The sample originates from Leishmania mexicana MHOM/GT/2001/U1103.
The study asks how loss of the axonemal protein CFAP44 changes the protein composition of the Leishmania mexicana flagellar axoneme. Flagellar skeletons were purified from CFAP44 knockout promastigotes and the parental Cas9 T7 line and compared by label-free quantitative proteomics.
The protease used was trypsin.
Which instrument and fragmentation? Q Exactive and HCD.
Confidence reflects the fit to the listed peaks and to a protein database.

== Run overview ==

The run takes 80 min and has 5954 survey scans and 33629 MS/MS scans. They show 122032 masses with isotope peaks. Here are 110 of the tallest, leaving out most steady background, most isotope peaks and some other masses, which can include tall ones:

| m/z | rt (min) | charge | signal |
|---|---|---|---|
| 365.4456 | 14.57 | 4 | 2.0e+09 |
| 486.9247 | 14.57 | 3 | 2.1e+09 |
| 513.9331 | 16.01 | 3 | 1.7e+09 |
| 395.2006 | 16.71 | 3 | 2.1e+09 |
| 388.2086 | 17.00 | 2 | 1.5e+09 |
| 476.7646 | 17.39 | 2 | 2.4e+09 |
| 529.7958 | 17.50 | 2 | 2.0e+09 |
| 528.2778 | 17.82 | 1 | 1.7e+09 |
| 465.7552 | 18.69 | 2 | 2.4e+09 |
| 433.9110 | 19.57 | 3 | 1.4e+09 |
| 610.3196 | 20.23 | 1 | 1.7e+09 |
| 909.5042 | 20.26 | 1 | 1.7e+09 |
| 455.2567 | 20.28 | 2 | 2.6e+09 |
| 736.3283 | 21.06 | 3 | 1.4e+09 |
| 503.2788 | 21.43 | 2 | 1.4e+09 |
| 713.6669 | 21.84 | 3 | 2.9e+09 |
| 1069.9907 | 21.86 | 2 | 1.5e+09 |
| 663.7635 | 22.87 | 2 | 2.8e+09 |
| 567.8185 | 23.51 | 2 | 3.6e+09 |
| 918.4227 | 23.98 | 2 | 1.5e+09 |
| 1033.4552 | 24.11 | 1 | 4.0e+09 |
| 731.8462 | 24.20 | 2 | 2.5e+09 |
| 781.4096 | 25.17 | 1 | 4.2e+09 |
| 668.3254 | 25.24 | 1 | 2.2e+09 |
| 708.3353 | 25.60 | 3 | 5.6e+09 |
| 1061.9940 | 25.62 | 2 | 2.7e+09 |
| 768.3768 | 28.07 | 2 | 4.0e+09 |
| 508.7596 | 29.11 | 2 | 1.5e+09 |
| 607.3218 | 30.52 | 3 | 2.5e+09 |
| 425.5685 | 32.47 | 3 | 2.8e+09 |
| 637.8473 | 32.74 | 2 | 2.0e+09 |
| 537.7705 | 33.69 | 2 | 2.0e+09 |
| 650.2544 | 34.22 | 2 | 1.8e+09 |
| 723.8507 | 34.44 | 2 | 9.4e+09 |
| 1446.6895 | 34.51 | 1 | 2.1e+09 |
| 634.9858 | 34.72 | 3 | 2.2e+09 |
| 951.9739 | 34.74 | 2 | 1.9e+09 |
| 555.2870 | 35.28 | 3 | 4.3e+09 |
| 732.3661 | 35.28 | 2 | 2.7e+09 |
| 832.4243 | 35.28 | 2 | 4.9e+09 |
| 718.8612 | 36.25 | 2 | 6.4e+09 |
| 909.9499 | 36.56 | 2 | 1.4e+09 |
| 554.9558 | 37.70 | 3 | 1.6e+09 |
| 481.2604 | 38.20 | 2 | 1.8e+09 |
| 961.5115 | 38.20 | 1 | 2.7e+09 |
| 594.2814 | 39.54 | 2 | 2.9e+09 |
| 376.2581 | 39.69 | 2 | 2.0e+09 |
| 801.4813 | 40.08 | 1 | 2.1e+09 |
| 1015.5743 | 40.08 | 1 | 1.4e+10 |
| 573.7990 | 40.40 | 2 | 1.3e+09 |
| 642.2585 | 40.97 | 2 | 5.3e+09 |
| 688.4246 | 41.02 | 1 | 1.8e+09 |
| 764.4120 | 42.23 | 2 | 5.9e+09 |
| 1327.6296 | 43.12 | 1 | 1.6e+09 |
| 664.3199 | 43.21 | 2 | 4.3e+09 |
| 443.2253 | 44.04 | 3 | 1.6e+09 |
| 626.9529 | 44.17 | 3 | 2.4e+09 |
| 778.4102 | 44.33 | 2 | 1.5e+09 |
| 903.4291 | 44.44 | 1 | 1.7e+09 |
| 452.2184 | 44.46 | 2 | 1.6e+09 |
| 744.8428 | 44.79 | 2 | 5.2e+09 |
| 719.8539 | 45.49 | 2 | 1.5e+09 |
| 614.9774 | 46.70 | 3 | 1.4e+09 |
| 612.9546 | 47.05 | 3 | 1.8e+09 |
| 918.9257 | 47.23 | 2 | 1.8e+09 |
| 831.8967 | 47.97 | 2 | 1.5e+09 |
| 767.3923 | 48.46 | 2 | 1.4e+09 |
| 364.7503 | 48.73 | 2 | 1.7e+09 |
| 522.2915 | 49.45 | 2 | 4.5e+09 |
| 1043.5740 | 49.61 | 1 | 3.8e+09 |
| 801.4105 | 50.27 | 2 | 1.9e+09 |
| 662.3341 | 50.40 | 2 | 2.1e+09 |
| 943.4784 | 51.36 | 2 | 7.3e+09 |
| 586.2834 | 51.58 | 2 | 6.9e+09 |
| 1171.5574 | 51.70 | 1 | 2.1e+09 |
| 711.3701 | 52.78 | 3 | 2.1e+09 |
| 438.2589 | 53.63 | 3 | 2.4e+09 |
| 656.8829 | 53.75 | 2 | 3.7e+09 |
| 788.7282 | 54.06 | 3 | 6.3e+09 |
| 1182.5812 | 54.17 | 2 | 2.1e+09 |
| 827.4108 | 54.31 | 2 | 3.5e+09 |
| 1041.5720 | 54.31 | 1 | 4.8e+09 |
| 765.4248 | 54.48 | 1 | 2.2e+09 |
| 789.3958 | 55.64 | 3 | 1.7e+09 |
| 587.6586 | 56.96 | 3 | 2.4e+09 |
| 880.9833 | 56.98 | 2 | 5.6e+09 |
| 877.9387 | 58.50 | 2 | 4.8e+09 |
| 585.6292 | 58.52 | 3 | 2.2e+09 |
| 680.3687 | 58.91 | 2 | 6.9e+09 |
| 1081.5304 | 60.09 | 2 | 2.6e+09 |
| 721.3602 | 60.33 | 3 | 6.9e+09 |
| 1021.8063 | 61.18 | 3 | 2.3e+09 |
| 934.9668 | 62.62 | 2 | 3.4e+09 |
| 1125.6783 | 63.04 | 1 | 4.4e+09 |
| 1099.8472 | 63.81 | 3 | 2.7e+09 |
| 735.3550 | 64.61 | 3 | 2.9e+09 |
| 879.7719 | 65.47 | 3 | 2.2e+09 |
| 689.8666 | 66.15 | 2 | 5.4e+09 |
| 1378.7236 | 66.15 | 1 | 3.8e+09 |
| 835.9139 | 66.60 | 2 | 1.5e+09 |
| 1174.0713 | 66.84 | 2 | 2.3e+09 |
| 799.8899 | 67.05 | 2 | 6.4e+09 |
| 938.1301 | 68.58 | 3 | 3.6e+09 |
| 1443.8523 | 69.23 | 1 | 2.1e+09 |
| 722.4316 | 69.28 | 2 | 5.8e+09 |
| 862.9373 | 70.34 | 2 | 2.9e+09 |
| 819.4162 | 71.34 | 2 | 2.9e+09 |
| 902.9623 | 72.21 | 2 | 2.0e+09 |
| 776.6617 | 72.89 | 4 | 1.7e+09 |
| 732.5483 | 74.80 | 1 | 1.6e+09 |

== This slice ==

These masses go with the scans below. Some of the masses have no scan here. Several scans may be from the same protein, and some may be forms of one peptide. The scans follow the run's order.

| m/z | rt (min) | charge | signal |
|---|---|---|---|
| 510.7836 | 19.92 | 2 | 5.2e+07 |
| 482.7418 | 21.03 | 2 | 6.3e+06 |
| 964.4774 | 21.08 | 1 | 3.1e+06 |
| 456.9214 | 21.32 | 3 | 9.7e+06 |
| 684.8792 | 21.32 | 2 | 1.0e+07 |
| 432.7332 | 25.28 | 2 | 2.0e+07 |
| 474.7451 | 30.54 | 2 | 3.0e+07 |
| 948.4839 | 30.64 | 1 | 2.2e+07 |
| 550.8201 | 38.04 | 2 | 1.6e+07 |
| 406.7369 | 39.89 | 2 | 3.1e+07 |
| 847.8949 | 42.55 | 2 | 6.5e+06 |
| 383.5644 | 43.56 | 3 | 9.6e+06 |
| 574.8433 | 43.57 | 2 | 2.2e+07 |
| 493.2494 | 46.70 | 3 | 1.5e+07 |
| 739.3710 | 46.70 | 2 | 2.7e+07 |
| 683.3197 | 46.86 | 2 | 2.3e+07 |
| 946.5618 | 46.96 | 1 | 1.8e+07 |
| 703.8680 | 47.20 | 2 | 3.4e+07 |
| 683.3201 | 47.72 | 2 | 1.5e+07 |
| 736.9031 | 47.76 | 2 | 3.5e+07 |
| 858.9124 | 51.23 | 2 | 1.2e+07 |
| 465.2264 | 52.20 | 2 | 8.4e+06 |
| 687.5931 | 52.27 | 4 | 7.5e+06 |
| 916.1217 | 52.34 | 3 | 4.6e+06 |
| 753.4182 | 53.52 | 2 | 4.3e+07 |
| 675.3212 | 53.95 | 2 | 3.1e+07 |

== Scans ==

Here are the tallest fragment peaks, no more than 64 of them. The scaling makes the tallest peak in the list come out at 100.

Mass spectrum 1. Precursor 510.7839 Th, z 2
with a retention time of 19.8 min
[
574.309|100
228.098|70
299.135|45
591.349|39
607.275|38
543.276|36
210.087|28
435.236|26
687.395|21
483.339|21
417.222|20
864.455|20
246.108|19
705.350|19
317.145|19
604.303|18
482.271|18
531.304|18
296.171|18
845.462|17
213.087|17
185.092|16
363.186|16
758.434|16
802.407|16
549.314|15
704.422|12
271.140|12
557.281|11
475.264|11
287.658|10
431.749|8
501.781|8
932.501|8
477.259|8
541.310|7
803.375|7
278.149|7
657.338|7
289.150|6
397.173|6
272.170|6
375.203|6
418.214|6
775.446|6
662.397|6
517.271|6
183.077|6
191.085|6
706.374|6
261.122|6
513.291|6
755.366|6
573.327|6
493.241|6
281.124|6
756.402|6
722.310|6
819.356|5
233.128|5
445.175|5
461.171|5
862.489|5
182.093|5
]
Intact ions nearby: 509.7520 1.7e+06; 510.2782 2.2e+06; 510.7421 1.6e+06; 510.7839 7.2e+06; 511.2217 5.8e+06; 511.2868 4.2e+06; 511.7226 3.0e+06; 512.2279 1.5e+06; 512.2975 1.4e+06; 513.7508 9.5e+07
Matched peaks: 296.171 -> y4++; 704.422 -> y5 +L; 862.489 -> y7 +SA; 431.749 -> y7++; 475.264 -> y8++ +S; 246.108 -> b3 +ASS; 317.145 -> b4 +A; 477.259 -> y3-NH3; 573.327 -> y4-H2O; 574.309 -> y4-NH3; 287.658 -> y4-NH3++; 687.395 -> y5-NH3; 758.434 -> y6-NH3; 845.462 -> y7-NH3; 932.501 -> y8-NH3; 228.098 -> b3-H2O; 299.135 -> b4-H2O; 289.150 -> a4; 501.781 -> precursor-H2O++; 233.128 -> PY-CO internal; 261.122 -> PY internal; 417.222 -> PYR internal
Interpretation: ASSALPYRR 0.99

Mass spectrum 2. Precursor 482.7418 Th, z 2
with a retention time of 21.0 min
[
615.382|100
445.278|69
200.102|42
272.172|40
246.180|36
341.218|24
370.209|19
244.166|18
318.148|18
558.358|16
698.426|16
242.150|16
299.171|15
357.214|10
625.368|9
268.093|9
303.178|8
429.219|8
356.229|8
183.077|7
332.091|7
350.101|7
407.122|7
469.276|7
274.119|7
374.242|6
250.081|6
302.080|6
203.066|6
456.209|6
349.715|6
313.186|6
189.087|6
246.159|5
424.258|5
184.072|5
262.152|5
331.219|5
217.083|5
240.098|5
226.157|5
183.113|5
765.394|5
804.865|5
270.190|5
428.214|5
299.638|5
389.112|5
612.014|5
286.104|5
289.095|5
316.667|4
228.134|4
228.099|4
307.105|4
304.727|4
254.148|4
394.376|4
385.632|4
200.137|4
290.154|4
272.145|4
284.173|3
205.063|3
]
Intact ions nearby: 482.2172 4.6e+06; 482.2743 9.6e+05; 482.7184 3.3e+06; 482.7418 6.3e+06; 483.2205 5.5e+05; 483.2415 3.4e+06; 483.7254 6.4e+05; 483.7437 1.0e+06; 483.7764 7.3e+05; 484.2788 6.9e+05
Matched peaks: 246.180 -> y2 +VK; 374.242 -> y3 +Q; 445.278 -> y4 +A; 558.358 -> y5 +I; 615.382 -> y6 +G; 203.066 -> b2 +DS; 350.101 -> b3 +M(ox); 407.122 -> b4 +G; 356.229 -> y3-H2O; 357.214 -> y3-NH3; 286.104 -> b3-CH4SO; 332.091 -> b3-H2O; 389.112 -> b4-H2O; 456.209 -> b5-CH4SO; 242.150 -> GIA internal; 299.171 -> AQV internal; 313.186 -> IAQ internal; 318.148 -> M(ox)GI internal; 370.209 -> GIAQ internal
Interpretation: DSM(ox)GIAQVK 0.99

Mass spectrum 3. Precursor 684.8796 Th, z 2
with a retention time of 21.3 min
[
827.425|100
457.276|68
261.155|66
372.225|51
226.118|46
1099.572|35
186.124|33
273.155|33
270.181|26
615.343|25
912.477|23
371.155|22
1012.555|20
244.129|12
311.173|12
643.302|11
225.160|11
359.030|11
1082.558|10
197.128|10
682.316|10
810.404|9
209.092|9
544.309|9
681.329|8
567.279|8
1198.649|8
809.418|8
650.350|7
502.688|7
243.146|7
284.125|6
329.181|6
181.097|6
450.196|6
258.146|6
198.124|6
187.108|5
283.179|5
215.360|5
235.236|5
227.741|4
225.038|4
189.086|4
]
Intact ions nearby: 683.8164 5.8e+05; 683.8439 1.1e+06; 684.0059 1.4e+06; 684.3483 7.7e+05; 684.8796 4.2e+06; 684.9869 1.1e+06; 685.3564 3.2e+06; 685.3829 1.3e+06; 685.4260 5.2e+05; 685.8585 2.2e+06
Matched peaks: 261.155 -> y2 +NK; 457.276 -> y4 +PV; 544.309 -> y5 +S; 615.343 -> y6 +A; 827.425 -> y8 +PD; 1099.572 -> y11 +SGK; 1198.649 -> y12 +V; 270.181 -> b3 +GIV; 912.477 -> b10; 243.146 -> y2-H2O; 244.129 -> y2-NH3; 809.418 -> y8-H2O; 810.404 -> y8-NH3; 186.124 -> GK internal; 187.108 -> VS internal; 197.128 -> PV internal; 273.155 -> SGK internal; 284.125 -> PDA internal; 311.173 -> PVN internal; 371.155 -> PDAS internal; 372.225 -> VSGK internal; 567.279 -> PDASPV internal
Interpretation: GIVSGKPDASPVNK 0.99

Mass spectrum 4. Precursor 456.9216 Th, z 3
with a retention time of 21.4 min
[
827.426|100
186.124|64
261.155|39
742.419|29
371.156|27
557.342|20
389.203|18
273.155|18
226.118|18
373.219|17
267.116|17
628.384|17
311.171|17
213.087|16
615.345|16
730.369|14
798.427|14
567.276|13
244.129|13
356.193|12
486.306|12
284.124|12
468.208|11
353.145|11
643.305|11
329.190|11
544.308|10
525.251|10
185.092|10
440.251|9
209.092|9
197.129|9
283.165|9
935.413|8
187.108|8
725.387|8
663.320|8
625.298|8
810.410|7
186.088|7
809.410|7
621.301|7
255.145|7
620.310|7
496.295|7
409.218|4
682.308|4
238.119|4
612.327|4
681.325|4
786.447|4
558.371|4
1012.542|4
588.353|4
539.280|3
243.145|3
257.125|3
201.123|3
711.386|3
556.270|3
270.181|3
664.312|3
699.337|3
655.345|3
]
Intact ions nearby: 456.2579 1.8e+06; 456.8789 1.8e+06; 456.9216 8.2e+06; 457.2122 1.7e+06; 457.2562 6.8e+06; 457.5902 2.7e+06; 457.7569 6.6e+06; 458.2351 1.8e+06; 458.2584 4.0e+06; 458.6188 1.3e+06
The same neutral mass as scan 3, in a different charge state and at about the same time. Recurring here: scan 3's b3, y2, y5, y6 and y8.
Matched peaks: 261.155 -> y2 +NK; 544.308 -> y5 +SPV; 615.345 -> y6 +A; 730.369 -> y7 +D; 827.426 -> y8 +P; 1012.542 -> y10 +GK; 270.181 -> b3 +GIV; 243.145 -> y2-H2O; 244.129 -> y2-NH3; 440.251 -> y4-NH3; 809.410 -> y8-H2O; 255.145 -> SGK-H2O internal; 273.155 -> SGK internal; 284.124 -> PDA internal; 311.171 -> PVN internal; 371.156 -> PDAS internal; 468.208 -> PDASP internal; 567.276 -> PDASPV internal; 810.410 -> y8-H2O M+1
Interpretation: GIVSGKPDASPVNK 0.99

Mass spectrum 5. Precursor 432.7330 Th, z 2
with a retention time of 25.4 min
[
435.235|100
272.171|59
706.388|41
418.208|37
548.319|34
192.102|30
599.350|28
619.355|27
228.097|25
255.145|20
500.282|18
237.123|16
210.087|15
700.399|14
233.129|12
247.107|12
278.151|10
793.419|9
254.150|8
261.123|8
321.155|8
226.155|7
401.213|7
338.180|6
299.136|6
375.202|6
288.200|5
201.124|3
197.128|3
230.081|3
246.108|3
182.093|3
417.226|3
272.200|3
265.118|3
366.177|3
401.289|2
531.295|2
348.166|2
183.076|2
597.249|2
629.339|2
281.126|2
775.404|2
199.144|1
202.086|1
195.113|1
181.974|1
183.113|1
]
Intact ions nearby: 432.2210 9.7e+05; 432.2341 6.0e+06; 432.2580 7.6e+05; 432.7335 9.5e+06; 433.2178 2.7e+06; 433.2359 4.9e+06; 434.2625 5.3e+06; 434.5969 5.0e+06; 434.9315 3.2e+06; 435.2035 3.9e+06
Relative to scan 1, this peptide measures about 156.10 Da lighter. The peaks in common include that scan's b3. Shifted by that mass: that scan's y5 to 548.319 (y4 here), y7 to 706.388 (y6 here).
Matched peaks: 338.180 -> y2 +YR; 435.235 -> y3 +P; 548.319 -> y4 +L; 619.355 -> y5 +A; 706.388 -> y6 +S; 793.419 -> y7 +S; 246.108 -> b3 +ASS; 321.155 -> y2-NH3; 417.226 -> y3-H2O; 418.208 -> y3-NH3; 531.295 -> y4-NH3; 775.404 -> y7-H2O; 228.097 -> b3-H2O; 299.136 -> b4-H2O; 233.129 -> PY-CO internal; 261.123 -> PY internal
Interpretation: ASSALPYR 0.99

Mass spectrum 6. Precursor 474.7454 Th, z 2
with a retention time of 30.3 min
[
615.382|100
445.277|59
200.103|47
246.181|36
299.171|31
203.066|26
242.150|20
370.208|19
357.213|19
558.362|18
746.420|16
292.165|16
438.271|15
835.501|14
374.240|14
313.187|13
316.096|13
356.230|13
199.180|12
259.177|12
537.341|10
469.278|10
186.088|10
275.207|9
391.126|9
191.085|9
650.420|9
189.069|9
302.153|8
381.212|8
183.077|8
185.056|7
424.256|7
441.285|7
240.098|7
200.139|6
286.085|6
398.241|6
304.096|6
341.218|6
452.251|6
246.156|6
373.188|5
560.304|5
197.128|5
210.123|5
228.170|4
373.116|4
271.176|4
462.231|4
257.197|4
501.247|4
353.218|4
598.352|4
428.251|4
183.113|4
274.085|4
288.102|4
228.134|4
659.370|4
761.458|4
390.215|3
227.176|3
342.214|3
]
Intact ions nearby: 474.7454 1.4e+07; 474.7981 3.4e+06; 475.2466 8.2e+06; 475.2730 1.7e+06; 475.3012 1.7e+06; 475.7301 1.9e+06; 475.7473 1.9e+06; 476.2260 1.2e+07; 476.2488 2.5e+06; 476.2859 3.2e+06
Relative to scan 2, the neutral mass is about 15.99 Da lighter. The peaks in common include that scan's b2, y2, y3, y4, y5 and y6. Shifted by that mass: that scan's b4 to 391.126.
Matched peaks: 246.181 -> y2 +VK; 374.240 -> y3 +Q; 445.277 -> y4 +A; 558.362 -> y5 +I; 615.382 -> y6 +G; 746.420 -> y7 +M; 203.066 -> b2 +DS; 391.126 -> b4 +MG; 228.170 -> y2-H2O; 356.230 -> y3-H2O; 357.213 -> y3-NH3; 428.251 -> y4-NH3; 598.352 -> y6-NH3; 185.056 -> b2-H2O; 316.096 -> b3-H2O; 373.116 -> b4-H2O; 189.069 -> MG internal; 200.103 -> AQ internal; 200.139 -> QV-CO internal; 228.134 -> QV internal; 242.150 -> GIA internal; 299.171 -> AQV internal; 302.153 -> MGI internal; 313.187 -> IAQ internal; 370.208 -> GIAQ internal; 373.188 -> MGIA internal
Interpretation: DSMGIAQVK 0.99

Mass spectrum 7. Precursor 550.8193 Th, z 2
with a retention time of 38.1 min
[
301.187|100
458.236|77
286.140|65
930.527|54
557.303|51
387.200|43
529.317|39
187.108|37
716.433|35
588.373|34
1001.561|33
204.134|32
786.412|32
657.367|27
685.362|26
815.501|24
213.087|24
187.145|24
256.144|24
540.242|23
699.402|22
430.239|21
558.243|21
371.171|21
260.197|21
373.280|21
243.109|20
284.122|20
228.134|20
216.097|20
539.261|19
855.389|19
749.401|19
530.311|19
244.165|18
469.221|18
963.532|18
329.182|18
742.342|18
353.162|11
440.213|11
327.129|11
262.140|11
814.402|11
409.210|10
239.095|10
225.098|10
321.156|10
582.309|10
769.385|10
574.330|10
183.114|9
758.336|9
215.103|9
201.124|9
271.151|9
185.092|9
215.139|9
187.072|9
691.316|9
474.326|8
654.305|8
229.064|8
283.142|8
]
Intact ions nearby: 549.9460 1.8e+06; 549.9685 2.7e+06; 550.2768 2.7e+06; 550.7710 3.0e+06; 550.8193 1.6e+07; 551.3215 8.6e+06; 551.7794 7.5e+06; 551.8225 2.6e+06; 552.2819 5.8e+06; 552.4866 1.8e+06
Matched peaks: 260.197 -> y2 +LK; 373.280 -> y3 +L; 474.326 -> y4 +T; 588.373 -> y5 +N; 716.433 -> y6 +Q; 815.501 -> y7 +V; 930.527 -> y8 +D; 1001.561 -> y9 +A; 286.140 -> b3 +VAD; 699.402 -> y6-NH3; 329.182 -> NTL internal
Interpretation: VADVQNTLLK 0.99

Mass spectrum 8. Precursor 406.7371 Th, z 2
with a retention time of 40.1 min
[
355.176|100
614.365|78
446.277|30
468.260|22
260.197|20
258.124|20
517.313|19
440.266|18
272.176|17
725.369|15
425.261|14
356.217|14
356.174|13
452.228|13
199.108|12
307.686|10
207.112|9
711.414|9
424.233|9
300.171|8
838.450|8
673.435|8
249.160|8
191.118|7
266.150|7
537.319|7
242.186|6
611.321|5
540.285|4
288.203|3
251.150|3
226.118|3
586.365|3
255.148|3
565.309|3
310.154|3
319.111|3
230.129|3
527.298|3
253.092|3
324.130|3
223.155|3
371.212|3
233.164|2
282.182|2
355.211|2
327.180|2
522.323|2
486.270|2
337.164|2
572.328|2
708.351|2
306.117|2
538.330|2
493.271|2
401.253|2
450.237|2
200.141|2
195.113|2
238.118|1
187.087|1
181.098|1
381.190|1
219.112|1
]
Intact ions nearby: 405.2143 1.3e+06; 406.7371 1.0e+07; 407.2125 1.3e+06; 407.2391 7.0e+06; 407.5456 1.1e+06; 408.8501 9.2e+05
Matched peaks: 260.197 -> y2 +LK; 446.277 -> y3 +W; 517.313 -> y4 +A; 614.365 -> y5 +P; 307.686 -> y5++; 711.414 -> y6 +P; 356.217 -> y6++; 199.108 -> b2 +TP; 242.186 -> y2-H2O; 181.098 -> b2-H2O; 266.150 -> PPA internal; 355.176 -> PAW internal; 452.228 -> PPAW internal; 468.260 -> PAWL internal; 565.309 -> PPAWL internal
Interpretation: TPPAWLK 0.99

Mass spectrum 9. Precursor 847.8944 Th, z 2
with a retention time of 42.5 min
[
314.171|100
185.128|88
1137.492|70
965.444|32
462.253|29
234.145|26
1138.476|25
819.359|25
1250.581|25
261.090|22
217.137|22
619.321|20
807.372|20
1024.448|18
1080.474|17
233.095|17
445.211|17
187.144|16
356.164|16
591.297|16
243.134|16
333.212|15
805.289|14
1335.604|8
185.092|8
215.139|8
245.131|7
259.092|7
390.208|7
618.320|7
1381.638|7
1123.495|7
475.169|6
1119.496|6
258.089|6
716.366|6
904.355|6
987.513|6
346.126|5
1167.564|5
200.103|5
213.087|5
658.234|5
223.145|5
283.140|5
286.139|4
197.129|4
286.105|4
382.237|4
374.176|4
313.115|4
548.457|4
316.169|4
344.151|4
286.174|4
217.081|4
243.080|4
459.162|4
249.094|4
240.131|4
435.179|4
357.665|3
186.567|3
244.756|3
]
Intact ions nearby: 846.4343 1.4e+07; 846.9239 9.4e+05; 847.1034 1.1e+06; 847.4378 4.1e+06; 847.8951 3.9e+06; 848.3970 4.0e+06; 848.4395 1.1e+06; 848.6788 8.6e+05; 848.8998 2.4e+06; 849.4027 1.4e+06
Matched peaks: 234.145 -> y2 +SK; 333.212 -> y3 +V; 462.253 -> y4 +E; 591.297 -> y5 +E; 807.372 -> y7 +SE; 965.444 -> y9 +SA; 1080.474 -> y10 +D; 1137.492 -> y11 +G; 1250.581 -> y12 +L; 185.128 -> b2 +AL; 314.171 -> b3 +E; 445.211 -> b4 +M; 286.174 -> a3; 215.139 -> LE-CO internal; 217.081 -> SE internal; 217.137 -> ML-CO internal; 233.095 -> EM-CO internal; 243.080 -> EM-H2O internal; 243.134 -> LE internal; 245.131 -> ML internal; 259.092 -> EE internal; 261.090 -> EM internal; 286.139 -> LGD internal; 346.126 -> SEE internal; 356.164 -> LEM-H2O internal; 374.176 -> LEM internal; 475.169 -> SEEE internal
Interpretation: ALEMLGDSASEEEVSK 0.99

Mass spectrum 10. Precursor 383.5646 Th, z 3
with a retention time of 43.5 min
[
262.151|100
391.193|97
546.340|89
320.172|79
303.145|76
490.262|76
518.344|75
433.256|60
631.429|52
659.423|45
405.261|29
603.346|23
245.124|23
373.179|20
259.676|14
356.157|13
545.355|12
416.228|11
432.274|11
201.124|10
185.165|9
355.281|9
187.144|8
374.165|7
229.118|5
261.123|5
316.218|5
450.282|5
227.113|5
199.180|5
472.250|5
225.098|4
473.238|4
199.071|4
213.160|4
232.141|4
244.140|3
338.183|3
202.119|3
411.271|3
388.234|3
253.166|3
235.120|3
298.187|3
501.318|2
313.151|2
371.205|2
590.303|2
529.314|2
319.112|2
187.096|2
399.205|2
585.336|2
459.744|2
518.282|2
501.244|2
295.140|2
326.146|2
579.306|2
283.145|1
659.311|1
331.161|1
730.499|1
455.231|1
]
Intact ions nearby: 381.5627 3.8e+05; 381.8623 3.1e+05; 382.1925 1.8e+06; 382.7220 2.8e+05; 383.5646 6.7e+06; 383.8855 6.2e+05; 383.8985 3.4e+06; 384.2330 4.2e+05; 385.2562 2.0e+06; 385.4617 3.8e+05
Matched peaks: 262.151 -> y2 +SR; 391.193 -> y3 +E; 490.262 -> y4 +V; 603.346 -> y5 +L; 320.172 -> b2 +YR; 433.256 -> b3 +L; 546.340 -> b4 +I; 659.423 -> b5 +L; 244.140 -> y2-H2O; 245.124 -> y2-NH3; 373.179 -> y3-H2O; 374.165 -> y3-NH3; 187.096 -> y3-H2O++; 472.250 -> y4-H2O; 473.238 -> y4-NH3; 585.336 -> y5-H2O; 303.145 -> b2-NH3; 416.228 -> b3-NH3; 529.314 -> b4-NH3; 405.261 -> a3; 518.344 -> a4; 631.429 -> a5; 185.165 -> LV-CO internal; 201.124 -> VE-CO internal; 213.160 -> LV internal; 229.118 -> VE internal
Interpretation: YRLILVESR 0.99

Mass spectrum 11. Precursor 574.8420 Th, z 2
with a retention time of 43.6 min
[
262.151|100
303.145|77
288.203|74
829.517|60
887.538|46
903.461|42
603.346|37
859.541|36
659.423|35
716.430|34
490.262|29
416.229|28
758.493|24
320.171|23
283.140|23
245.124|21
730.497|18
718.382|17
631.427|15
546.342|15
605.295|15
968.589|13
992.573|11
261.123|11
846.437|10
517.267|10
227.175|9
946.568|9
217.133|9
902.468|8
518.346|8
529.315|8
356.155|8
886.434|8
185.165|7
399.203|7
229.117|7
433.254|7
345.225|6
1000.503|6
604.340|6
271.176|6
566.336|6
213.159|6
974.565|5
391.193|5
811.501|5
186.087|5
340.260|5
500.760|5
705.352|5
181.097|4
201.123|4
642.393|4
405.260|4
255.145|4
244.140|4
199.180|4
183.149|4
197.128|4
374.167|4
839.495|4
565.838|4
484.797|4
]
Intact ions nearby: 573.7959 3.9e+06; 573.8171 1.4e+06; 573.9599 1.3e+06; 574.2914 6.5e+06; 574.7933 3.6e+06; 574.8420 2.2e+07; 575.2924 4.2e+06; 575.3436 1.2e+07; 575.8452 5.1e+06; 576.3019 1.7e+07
Same neutral mass as scan 10, at another charge and at about the same time. Recurring here: scan 10's b2, b3, b4, b5, y2, y3, y4 and y5.
Matched peaks: 262.151 -> y2 +SR; 391.193 -> y3 +E; 490.262 -> y4 +V; 603.346 -> y5 +L; 716.430 -> y6 +I; 829.517 -> y7 +L; 320.171 -> b2 +YR; 433.254 -> b3 +L; 546.342 -> b4 +I; 659.423 -> b5 +L; 758.493 -> b6 +V; 887.538 -> b7 +E; 974.565 -> b8 +S; 244.140 -> y2-H2O; 245.124 -> y2-NH3; 374.167 -> y3-NH3; 811.501 -> y7-H2O; 968.589 -> y8-NH3; 484.797 -> y8-NH3++; 303.145 -> b2-NH3; 416.229 -> b3-NH3; 529.315 -> b4-NH3; 642.393 -> b5-NH3; 405.260 -> a3; 518.346 -> a4; 631.427 -> a5; 730.497 -> a6; 859.541 -> a7; 946.568 -> a8; 565.838 -> precursor-H2O++; 185.165 -> LV-CO internal; 199.180 -> LI-CO internal; 201.123 -> VE-CO internal; 213.159 -> LV internal; 227.175 -> LI internal; 229.117 -> VE internal; 340.260 -> LIL internal
Interpretation: YRLILVESR 0.99

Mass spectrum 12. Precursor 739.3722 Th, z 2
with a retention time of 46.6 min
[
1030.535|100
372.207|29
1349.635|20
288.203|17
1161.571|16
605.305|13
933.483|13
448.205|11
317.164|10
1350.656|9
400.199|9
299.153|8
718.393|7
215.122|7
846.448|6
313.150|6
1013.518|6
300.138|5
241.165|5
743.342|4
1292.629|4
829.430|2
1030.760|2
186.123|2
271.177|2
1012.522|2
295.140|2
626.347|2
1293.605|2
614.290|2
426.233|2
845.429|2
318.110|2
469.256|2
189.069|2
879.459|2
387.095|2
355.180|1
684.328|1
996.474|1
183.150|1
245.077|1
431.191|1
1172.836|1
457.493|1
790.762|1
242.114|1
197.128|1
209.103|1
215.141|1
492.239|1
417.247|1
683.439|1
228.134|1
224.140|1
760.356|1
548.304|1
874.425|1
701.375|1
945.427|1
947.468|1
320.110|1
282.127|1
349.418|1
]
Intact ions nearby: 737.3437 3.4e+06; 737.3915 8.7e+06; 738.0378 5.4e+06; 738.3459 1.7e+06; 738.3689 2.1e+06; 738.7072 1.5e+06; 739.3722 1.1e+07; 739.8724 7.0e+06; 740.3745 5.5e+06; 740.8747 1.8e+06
Matched peaks: 288.203 -> y2 +LR; 417.247 -> y3 +E; 605.305 -> y5 +GM; 718.393 -> y6 +I; 846.448 -> y7 +Q; 933.483 -> y8 +S; 1030.535 -> y9 +P; 1161.571 -> y10 +M; 1292.629 -> y11 +M; 1349.635 -> y12 +G; 186.123 -> b2 +KG; 317.164 -> b3 +M; 448.205 -> b4 +M; 760.356 -> b7 +PSQ; 271.177 -> y2-NH3; 829.430 -> y7-NH3; 1012.522 -> y9-H2O; 1013.518 -> y9-NH3; 299.153 -> b3-H2O; 300.138 -> b3-NH3; 189.069 -> GM internal; 295.140 -> PSQ-H2O internal; 313.150 -> PSQ internal; 318.110 -> GME internal; 320.110 -> GMM internal; 426.233 -> PSQI internal
Interpretation: KGMMPSQIGMELR 0.99

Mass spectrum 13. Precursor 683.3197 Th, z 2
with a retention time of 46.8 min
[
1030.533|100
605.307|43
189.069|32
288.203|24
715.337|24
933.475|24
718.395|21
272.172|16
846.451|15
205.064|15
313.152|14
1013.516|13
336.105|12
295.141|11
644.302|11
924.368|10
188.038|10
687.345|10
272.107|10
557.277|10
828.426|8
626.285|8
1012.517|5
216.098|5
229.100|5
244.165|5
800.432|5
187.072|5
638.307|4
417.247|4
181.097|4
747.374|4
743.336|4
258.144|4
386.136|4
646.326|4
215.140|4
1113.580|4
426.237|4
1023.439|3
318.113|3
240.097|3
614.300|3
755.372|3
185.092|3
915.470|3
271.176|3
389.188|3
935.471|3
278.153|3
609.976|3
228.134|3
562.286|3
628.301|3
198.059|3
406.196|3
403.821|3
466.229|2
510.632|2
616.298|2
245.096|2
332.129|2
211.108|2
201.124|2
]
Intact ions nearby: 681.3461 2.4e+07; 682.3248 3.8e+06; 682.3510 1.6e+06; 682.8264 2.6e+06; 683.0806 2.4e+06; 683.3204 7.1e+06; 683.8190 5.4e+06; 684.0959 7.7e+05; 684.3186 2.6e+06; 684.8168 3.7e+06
Against scan 12, this peptide measures about 112.11 Da lighter. The peaks in common include that scan's y2, y3, y5, y6, y7, y8 and y9. Moved by the same mass: scan 12's b3 to 205.064 (b2 here), b4 to 336.105 (b3 here).
Matched peaks: 288.203 -> y2 +LR; 417.247 -> y3 +E; 605.307 -> y5 +GM; 718.395 -> y6 +I; 846.451 -> y7 +Q; 933.475 -> y8 +S; 1030.533 -> y9 +P; 205.064 -> b2 +GM(ox); 336.105 -> b3 +M; 271.176 -> y2-NH3; 915.470 -> y8-H2O; 1012.517 -> y9-H2O; 1013.516 -> y9-NH3; 272.107 -> b3-CH4SO; 185.092 -> PS internal; 189.069 -> GM internal; 216.098 -> SQ internal; 229.100 -> MP internal; 295.141 -> PSQ-H2O internal; 313.152 -> PSQ internal; 318.113 -> GME internal; 426.237 -> PSQI internal; 614.300 -> PSQIGM internal
Interpretation: GM(ox)MPSQIGMELR 0.80; alternatively GMM(ox)PSQIGMELR 0.20
Positional isomers that this scan does not fully resolve.

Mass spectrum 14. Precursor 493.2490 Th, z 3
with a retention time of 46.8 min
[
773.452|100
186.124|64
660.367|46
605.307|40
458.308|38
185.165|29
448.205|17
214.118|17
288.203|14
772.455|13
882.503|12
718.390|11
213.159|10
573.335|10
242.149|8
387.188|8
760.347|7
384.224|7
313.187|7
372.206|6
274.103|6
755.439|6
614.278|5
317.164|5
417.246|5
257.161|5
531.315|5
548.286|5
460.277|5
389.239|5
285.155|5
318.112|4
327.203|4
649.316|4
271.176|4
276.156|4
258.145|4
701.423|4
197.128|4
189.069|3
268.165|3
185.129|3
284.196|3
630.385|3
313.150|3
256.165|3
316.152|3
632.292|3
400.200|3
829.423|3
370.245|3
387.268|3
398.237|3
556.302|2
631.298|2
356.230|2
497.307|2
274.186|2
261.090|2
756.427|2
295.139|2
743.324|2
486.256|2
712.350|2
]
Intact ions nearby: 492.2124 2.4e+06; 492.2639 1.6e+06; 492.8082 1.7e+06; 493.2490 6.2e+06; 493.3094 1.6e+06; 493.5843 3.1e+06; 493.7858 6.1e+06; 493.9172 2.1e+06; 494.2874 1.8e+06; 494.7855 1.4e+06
The same neutral mass as scan 12, at another charge and at about the same time. Recurring here: that scan's b2, b3, b4, b7, y2, y3, y5 and y6.
Matched peaks: 288.203 -> y2 +LR; 417.246 -> y3 +E; 548.286 -> y4 +M; 605.307 -> y5 +G; 718.390 -> y6 +I; 186.124 -> b2 +KG; 317.164 -> b3 +M; 448.205 -> b4 +M; 632.292 -> b6 +PS; 760.347 -> b7 +Q; 271.176 -> y2-NH3; 829.423 -> y7-NH3; 614.278 -> b6-H2O; 743.324 -> b7-NH3; 295.139 -> PSQ-H2O internal; 313.150 -> PSQ internal; 318.112 -> GME internal
Interpretation: KGMMPSQIGMELR 0.98
Apparently also in the isolation window: NVLSDALVR (2+, m/z 493.79): 214.118 -> b2; 274.186 -> y2; 327.203 -> b3; 387.268 -> y3; 458.308 -> y4; 573.335 -> y5; 660.367 -> y6; 773.452 -> y7

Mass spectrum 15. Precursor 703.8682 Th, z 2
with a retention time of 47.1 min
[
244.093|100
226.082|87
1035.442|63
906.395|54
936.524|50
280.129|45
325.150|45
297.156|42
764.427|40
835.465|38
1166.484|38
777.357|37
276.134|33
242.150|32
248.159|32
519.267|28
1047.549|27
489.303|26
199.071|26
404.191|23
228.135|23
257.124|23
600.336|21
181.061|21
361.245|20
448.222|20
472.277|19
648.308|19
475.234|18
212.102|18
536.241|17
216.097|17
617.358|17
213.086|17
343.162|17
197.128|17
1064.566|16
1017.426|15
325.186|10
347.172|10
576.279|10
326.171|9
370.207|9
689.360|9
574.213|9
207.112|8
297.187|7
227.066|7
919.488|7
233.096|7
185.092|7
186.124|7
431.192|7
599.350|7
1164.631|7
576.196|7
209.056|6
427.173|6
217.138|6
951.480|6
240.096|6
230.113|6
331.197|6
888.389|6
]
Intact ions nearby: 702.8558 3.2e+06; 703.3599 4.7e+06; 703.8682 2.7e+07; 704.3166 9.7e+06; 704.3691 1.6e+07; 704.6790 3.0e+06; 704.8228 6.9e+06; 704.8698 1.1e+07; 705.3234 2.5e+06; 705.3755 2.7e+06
Matched peaks: 248.159 -> y2 +TK; 361.245 -> y3 +I; 489.303 -> y4 +Q; 617.358 -> y5 +Q; 764.427 -> y6 +F; 835.465 -> y7 +A; 936.524 -> y8 +T; 1064.566 -> y9 +Q; 244.093 -> b2 +EN; 343.162 -> b3 +V; 472.277 -> y4-NH3; 599.350 -> y5-H2O; 600.336 -> y5-NH3; 919.488 -> y8-NH3; 1047.549 -> y9-NH3; 226.082 -> b2-H2O; 227.066 -> b2-NH3; 325.150 -> b3-H2O; 216.097 -> a2; 212.102 -> QT-H2O internal; 228.135 -> VQ internal; 230.113 -> QT internal; 242.150 -> QI internal; 257.124 -> QQ internal; 276.134 -> FQ internal; 347.172 -> AFQ internal; 370.207 -> QQI internal; 404.191 -> FQQ internal
Interpretation: ENVQTAFQQITK 0.99

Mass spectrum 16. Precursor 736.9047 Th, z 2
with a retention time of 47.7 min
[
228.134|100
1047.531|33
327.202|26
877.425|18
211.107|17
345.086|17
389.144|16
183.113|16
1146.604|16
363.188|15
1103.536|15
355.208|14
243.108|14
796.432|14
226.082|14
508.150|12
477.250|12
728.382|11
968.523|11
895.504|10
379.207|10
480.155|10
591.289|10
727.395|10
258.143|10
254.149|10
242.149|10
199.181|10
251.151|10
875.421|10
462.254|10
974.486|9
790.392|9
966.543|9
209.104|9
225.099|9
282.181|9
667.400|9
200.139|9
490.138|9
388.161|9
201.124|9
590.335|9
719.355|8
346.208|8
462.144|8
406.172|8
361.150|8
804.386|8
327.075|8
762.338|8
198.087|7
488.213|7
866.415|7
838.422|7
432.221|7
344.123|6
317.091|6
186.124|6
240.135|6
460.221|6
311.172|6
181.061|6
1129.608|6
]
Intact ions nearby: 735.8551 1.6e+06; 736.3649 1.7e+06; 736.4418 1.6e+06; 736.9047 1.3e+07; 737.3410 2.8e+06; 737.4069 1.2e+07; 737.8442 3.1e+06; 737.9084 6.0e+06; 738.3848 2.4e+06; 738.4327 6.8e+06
Matched peaks: 363.188 -> y3 +TDK; 462.254 -> y4 +V; 719.355 -> y6 +QE; 790.392 -> y7 +A; 877.425 -> y8 +S; 1047.531 -> y10 +GL; 1146.604 -> y11 +V; 228.134 -> b2 +LN; 327.202 -> b3 +V; 211.107 -> b2-NH3; 200.139 -> a2; 728.382 -> precursor-NH3++; 240.135 -> GLS-H2O internal; 258.143 -> GLS internal
Interpretation: LNVVGLSAQEVTDK 0.99

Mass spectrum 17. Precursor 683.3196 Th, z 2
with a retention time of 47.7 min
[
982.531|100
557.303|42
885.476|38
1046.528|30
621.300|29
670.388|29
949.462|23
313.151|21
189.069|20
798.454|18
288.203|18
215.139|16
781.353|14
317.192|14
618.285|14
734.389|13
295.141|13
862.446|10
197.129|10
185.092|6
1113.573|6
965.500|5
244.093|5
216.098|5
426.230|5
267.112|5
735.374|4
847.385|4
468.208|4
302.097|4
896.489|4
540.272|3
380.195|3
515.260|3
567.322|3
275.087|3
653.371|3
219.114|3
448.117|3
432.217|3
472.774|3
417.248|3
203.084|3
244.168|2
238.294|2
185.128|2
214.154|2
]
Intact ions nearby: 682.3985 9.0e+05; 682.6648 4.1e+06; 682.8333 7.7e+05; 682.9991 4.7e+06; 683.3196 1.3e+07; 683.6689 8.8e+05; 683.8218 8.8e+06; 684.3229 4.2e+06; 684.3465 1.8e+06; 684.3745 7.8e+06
Matched peaks: 288.203 -> y2 +LR; 417.248 -> y3 +E; 621.300 -> y5 +GM(ox); 734.389 -> y6 +I; 862.446 -> y7 +Q; 1046.528 -> y9 +PS; 189.069 -> b2 +GM; 557.303 -> y5-CH4SO; 670.388 -> y6-CH4SO; 885.476 -> y8-CH4SO; 982.531 -> y9-CH4SO; 515.260 -> y9-NH3++; 1113.573 -> y10-CH4SO; 302.097 -> b3-H2O; 295.141 -> PSQ-H2O internal; 313.151 -> PSQ internal
Interpretation: GMMPSQIGM(ox)ELR 0.99

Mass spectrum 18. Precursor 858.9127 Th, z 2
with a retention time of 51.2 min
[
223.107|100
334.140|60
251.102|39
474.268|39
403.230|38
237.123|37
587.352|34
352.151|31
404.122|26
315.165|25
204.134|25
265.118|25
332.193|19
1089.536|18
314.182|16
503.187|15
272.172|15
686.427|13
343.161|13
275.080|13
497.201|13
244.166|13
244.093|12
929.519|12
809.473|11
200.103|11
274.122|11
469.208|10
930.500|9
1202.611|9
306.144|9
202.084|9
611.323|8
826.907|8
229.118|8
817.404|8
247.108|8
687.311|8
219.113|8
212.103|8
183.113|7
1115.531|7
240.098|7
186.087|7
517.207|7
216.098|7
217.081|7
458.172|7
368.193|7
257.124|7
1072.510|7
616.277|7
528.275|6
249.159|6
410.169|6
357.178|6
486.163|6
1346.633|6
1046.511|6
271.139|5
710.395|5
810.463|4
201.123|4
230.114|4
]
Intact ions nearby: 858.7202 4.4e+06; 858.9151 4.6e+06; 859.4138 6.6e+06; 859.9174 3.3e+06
Matched peaks: 204.134 -> y2 +GK; 332.193 -> y3 +Q; 403.230 -> y4 +A; 474.268 -> y5 +A; 587.352 -> y6 +L; 686.427 -> y7 +V; 1089.536 -> y10 +C(cam)NE; 1202.611 -> y11 +L; 251.102 -> b2 +SY; 352.151 -> b3 +T; 314.182 -> y3-H2O; 315.165 -> y3-NH3; 1072.510 -> y10-NH3; 334.140 -> b3-H2O; 497.201 -> b4-H2O; 223.107 -> a2; 186.087 -> QG internal; 200.103 -> AQ internal; 201.123 -> EV-CO internal; 216.098 -> NE-CO internal; 229.118 -> EV internal; 237.123 -> YT-CO internal; 244.093 -> NE internal; 247.108 -> YT-H2O internal; 257.124 -> AQG internal; 265.118 -> YT internal; 271.139 -> AAQ internal; 274.122 -> LC(cam) internal; 275.080 -> C(cam)N internal; 343.161 -> NEV internal; 404.122 -> C(cam)NE internal; 517.207 -> LC(cam)NE internal
Interpretation: SYTYLC(cam)NEVLAAQGK 0.90

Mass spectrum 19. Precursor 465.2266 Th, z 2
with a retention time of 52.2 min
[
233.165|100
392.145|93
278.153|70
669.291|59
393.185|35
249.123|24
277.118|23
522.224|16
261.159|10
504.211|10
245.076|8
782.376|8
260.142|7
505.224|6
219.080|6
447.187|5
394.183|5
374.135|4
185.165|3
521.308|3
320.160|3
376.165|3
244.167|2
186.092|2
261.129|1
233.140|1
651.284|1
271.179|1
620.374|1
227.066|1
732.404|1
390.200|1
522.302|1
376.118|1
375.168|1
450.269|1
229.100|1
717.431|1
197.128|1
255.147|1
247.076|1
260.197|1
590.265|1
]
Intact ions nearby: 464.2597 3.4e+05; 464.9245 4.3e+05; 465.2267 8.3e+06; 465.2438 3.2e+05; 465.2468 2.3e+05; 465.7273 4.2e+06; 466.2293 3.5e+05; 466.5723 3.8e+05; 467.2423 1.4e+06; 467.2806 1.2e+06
Matched peaks: 278.153 -> y2 +MK; 393.185 -> y3 +D; 522.224 -> y4 +E; 669.291 -> y5 +F; 782.376 -> y6 +I; 261.159 -> b2 +FI; 260.142 -> y2-H2O; 261.129 -> y2-NH3; 375.168 -> y3-H2O; 504.211 -> y4-H2O; 651.284 -> y5-H2O; 233.165 -> a2; 219.080 -> DM-CO internal; 227.066 -> ED-H2O internal; 245.076 -> ED internal; 247.076 -> DM internal; 249.123 -> FE-CO internal; 277.118 -> FE internal; 374.135 -> FED-H2O internal; 376.118 -> EDM internal; 390.200 -> IFE internal; 392.145 -> FED internal
Interpretation: FIFEDMK 0.99

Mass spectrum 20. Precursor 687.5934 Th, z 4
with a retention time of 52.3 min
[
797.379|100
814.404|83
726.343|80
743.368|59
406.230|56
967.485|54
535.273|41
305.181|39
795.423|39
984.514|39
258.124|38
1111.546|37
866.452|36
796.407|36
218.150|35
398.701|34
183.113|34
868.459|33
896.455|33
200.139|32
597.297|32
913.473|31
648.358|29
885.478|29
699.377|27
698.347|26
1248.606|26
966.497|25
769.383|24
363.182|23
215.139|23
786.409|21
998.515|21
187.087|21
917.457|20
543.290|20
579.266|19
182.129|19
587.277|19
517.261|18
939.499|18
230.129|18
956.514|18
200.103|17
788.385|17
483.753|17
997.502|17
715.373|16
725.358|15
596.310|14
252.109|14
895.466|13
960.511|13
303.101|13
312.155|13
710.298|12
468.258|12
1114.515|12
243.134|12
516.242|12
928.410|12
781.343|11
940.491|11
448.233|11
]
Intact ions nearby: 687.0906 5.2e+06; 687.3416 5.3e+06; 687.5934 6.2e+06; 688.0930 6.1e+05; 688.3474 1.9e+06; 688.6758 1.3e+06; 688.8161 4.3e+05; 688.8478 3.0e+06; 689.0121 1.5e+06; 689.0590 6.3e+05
Matched peaks: 218.150 -> y2 +AK; 305.181 -> y3 +S; 406.230 -> y4 +T; 535.273 -> y5 +E; 648.358 -> y6 +I; 795.423 -> y7 +F; 866.452 -> y8 +A; 997.502 -> y9 +M; 1111.546 -> y10 +N; 1248.606 -> y11 +H; 788.385 -> y14++ +AQQ; 743.368 -> b6; 814.404 -> b7 +A; 913.473 -> b8 +V; 984.514 -> b9 +A; 517.261 -> y5-H2O; 312.155 -> b3-NH3; 468.258 -> b4-NH3; 596.310 -> b5-H2O; 597.297 -> b5-NH3; 725.358 -> b6-H2O; 726.343 -> b6-NH3; 363.182 -> b6-H2O++; 797.379 -> b7-NH3; 398.701 -> b7-H2O++; 895.466 -> b8-H2O; 896.455 -> b8-NH3; 448.233 -> b8-H2O++; 966.497 -> b9-H2O; 967.485 -> b9-NH3; 483.753 -> b9-H2O++; 200.139 -> a2; 715.373 -> a6; 786.409 -> a7; 885.478 -> a8; 956.514 -> a9; 200.103 -> AQ internal; 215.139 -> IE-CO internal; 230.129 -> AW-CO internal; 243.134 -> IE internal; 252.109 -> HN internal; 258.124 -> AW internal; 516.242 -> TREE internal
Interpretation: QVTREEAVAWAQQHNMAFIETSAK with an M+2 precursor 0.99

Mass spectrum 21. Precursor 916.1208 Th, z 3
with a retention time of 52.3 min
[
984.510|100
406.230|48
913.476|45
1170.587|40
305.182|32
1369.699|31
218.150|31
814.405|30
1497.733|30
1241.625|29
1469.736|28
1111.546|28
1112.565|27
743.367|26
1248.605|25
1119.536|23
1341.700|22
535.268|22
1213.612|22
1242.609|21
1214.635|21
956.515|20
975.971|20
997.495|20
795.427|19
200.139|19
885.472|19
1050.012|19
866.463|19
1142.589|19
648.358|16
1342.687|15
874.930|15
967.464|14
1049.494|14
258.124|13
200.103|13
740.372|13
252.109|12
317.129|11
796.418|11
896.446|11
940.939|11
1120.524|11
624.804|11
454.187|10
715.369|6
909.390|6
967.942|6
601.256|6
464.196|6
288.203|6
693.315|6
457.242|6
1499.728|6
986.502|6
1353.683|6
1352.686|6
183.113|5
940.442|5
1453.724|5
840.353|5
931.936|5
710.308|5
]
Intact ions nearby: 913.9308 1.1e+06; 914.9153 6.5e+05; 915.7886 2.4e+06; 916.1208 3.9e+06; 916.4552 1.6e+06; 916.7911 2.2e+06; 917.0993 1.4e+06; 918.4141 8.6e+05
Matched peaks: 218.150 -> y2 +AK; 305.182 -> y3 +S; 406.230 -> y4 +T; 535.268 -> y5 +E; 648.358 -> y6 +I; 795.427 -> y7 +F; 866.463 -> y8 +A; 997.495 -> y9 +M; 1111.546 -> y10 +N; 1248.605 -> y11 +H; 624.804 -> y11++; 743.367 -> b6; 814.405 -> b7 +A; 913.476 -> b8 +V; 457.242 -> b8++; 984.510 -> b9 +A; 1170.587 -> b10 +W; 1241.625 -> b11 +A; 1369.699 -> b12 +Q; 1497.733 -> b13 +Q; 874.930 -> b15++ +HN; 940.442 -> b16++ +M; 975.971 -> b17++ +A; 1049.494 -> b18++ +F; 896.446 -> b8-NH3; 740.372 -> b13-H2O++; 931.936 -> b16-NH3++; 967.464 -> b17-NH3++; 200.139 -> a2; 715.369 -> a6; 956.515 -> a9; 1142.589 -> a10; 200.103 -> AQ internal; 252.109 -> HN internal; 258.124 -> AW internal; 317.129 -> NMA internal; 454.187 -> HNMA internal; 464.196 -> NMAF internal; 940.939 -> b16++ M+1
Interpretation: QVTREEAVAWAQQHNMAFIETSAK with an M+1 precursor 0.99

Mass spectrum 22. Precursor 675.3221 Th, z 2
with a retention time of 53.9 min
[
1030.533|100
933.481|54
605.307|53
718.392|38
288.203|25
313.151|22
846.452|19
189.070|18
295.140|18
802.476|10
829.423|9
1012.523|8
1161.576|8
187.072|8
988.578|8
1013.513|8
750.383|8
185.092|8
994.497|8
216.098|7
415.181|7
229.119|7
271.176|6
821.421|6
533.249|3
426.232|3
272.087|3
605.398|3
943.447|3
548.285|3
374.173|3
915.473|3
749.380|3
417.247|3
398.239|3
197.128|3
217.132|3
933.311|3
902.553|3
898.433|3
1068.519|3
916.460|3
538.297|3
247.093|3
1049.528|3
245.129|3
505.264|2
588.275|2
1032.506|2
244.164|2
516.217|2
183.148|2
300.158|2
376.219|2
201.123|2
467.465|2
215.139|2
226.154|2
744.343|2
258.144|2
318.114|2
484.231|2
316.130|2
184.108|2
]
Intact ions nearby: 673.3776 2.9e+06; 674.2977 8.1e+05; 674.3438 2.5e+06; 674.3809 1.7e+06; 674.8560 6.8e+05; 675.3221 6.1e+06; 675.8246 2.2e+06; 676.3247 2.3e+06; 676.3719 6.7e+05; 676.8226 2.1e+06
Relative to scan 17, this peptide measures about 16.00 Da lighter. Recurring here: scan 17's b2, y2 and y3. Shifted by that mass: scan 17's y5 to 605.307, y6 to 718.392, y7 to 846.452, y9 to 1030.533.
Matched peaks: 288.203 -> y2 +LR; 417.247 -> y3 +E; 548.285 -> y4 +M; 605.307 -> y5 +G; 718.392 -> y6 +I; 846.452 -> y7 +Q; 933.481 -> y8 +S; 1030.533 -> y9 +P; 1161.576 -> y10 +M; 189.070 -> b2 +GM; 271.176 -> y2-NH3; 588.275 -> y5-NH3; 829.423 -> y7-NH3; 915.473 -> y8-H2O; 916.460 -> y8-NH3; 1012.523 -> y9-H2O; 1013.513 -> y9-NH3; 185.092 -> PS internal; 216.098 -> SQ internal; 295.140 -> PSQ-H2O internal; 313.151 -> PSQ internal; 316.130 -> MPS internal; 318.114 -> GME internal; 374.173 -> MEL internal; 426.232 -> PSQI internal
Interpretation: GMMPSQIGMELR 0.99

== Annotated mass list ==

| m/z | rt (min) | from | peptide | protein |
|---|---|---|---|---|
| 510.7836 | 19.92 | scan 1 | ASSALPYRR | Putative 40S ribosomal protein S13 (E9ARZ1) |
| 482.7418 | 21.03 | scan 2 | DSM(ox)GIAQVK | Putative 40S ribosomal protein S13 (E9ARZ1) |
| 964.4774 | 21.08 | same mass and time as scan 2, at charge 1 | DSM(ox)GIAQVK | Putative 40S ribosomal protein S13 (E9ARZ1) |
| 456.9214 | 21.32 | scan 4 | GIVSGKPDASPVNK | (d)CMP kinase (E9AXT4) |
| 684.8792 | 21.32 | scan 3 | GIVSGKPDASPVNK | (d)CMP kinase (E9AXT4) |
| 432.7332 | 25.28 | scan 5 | ASSALPYR | Putative 40S ribosomal protein S13 (E9ARZ1) |
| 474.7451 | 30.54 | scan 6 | DSMGIAQVK | Putative 40S ribosomal protein S13 (E9ARZ1) |
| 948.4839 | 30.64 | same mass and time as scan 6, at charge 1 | DSMGIAQVK | Putative 40S ribosomal protein S13 (E9ARZ1) |
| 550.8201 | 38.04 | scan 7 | VADVQNTLLK | (d)CMP kinase (E9AXT4) |
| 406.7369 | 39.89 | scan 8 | TPPAWLK | Putative 40S ribosomal protein S13 (E9ARZ1) |
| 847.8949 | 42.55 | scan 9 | ALEMLGDSASEEEVSK | (d)CMP kinase (E9AXT4) |
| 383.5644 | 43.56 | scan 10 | YRLILVESR | Putative 40S ribosomal protein S13 (E9ARZ1) |
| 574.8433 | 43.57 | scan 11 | YRLILVESR | Putative 40S ribosomal protein S13 (E9ARZ1) |
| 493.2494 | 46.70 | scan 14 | KGMMPSQIGMELR | Putative 40S ribosomal protein S13 (E9ARZ1) |
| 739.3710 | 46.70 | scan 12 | KGMMPSQIGMELR | Putative 40S ribosomal protein S13 (E9ARZ1) |
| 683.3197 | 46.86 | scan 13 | GM(ox)MPSQIGMELR (site uncertain) | Putative 40S ribosomal protein S13 (E9ARZ1) |
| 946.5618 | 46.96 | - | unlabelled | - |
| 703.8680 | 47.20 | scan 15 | ENVQTAFQQITK | Rab1 small GTP-binding protein (E9ANC6) |
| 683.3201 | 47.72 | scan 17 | GMMPSQIGM(ox)ELR | Putative 40S ribosomal protein S13 (E9ARZ1) |
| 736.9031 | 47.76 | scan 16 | LNVVGLSAQEVTDK | (d)CMP kinase (E9AXT4) |
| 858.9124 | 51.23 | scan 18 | SYTYLC(cam)NEVLAAQGK | (d)CMP kinase (E9AXT4) |
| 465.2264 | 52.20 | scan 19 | FIFEDMK | Rab1 small GTP-binding protein (E9ANC6) |
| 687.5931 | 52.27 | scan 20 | QVTREEAVAWAQQHNMAFIETSAK with an M+2 precursor | Rab1 small GTP-binding protein (E9ANC6) |
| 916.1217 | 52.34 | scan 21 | QVTREEAVAWAQQHNMAFIETSAK with an M+1 precursor | Rab1 small GTP-binding protein (E9ANC6) |
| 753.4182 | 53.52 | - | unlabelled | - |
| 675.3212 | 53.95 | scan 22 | GMMPSQIGMELR | Putative 40S ribosomal protein S13 (E9ARZ1) |

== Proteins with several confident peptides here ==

- Scans 1, 2, 5, 6, 8, 10, 11, 12, 13, 14, 17 and 22: 7 peptides of Putative 40S ribosomal protein S13 (LMXM_19_0390, E9ARZ1). These scans cover residues 12-27, 43-64 and 113-121 of its 151 residues.
- Scans 3, 4, 7, 9, 16 and 18: 5 peptides of (d)CMP kinase (LMXM_25_2020, E9AXT4). These scans cover residues 63-90, 138-152, 191-200 and 278-293 of its 305 residues.
- Scans 15, 19, 20 and 21: 3 peptides of Rab1 small GTP-binding protein (LMXM_10_1160, E9ANC6). These scans cover residues 137-160 and 163-181 of its 216 residues.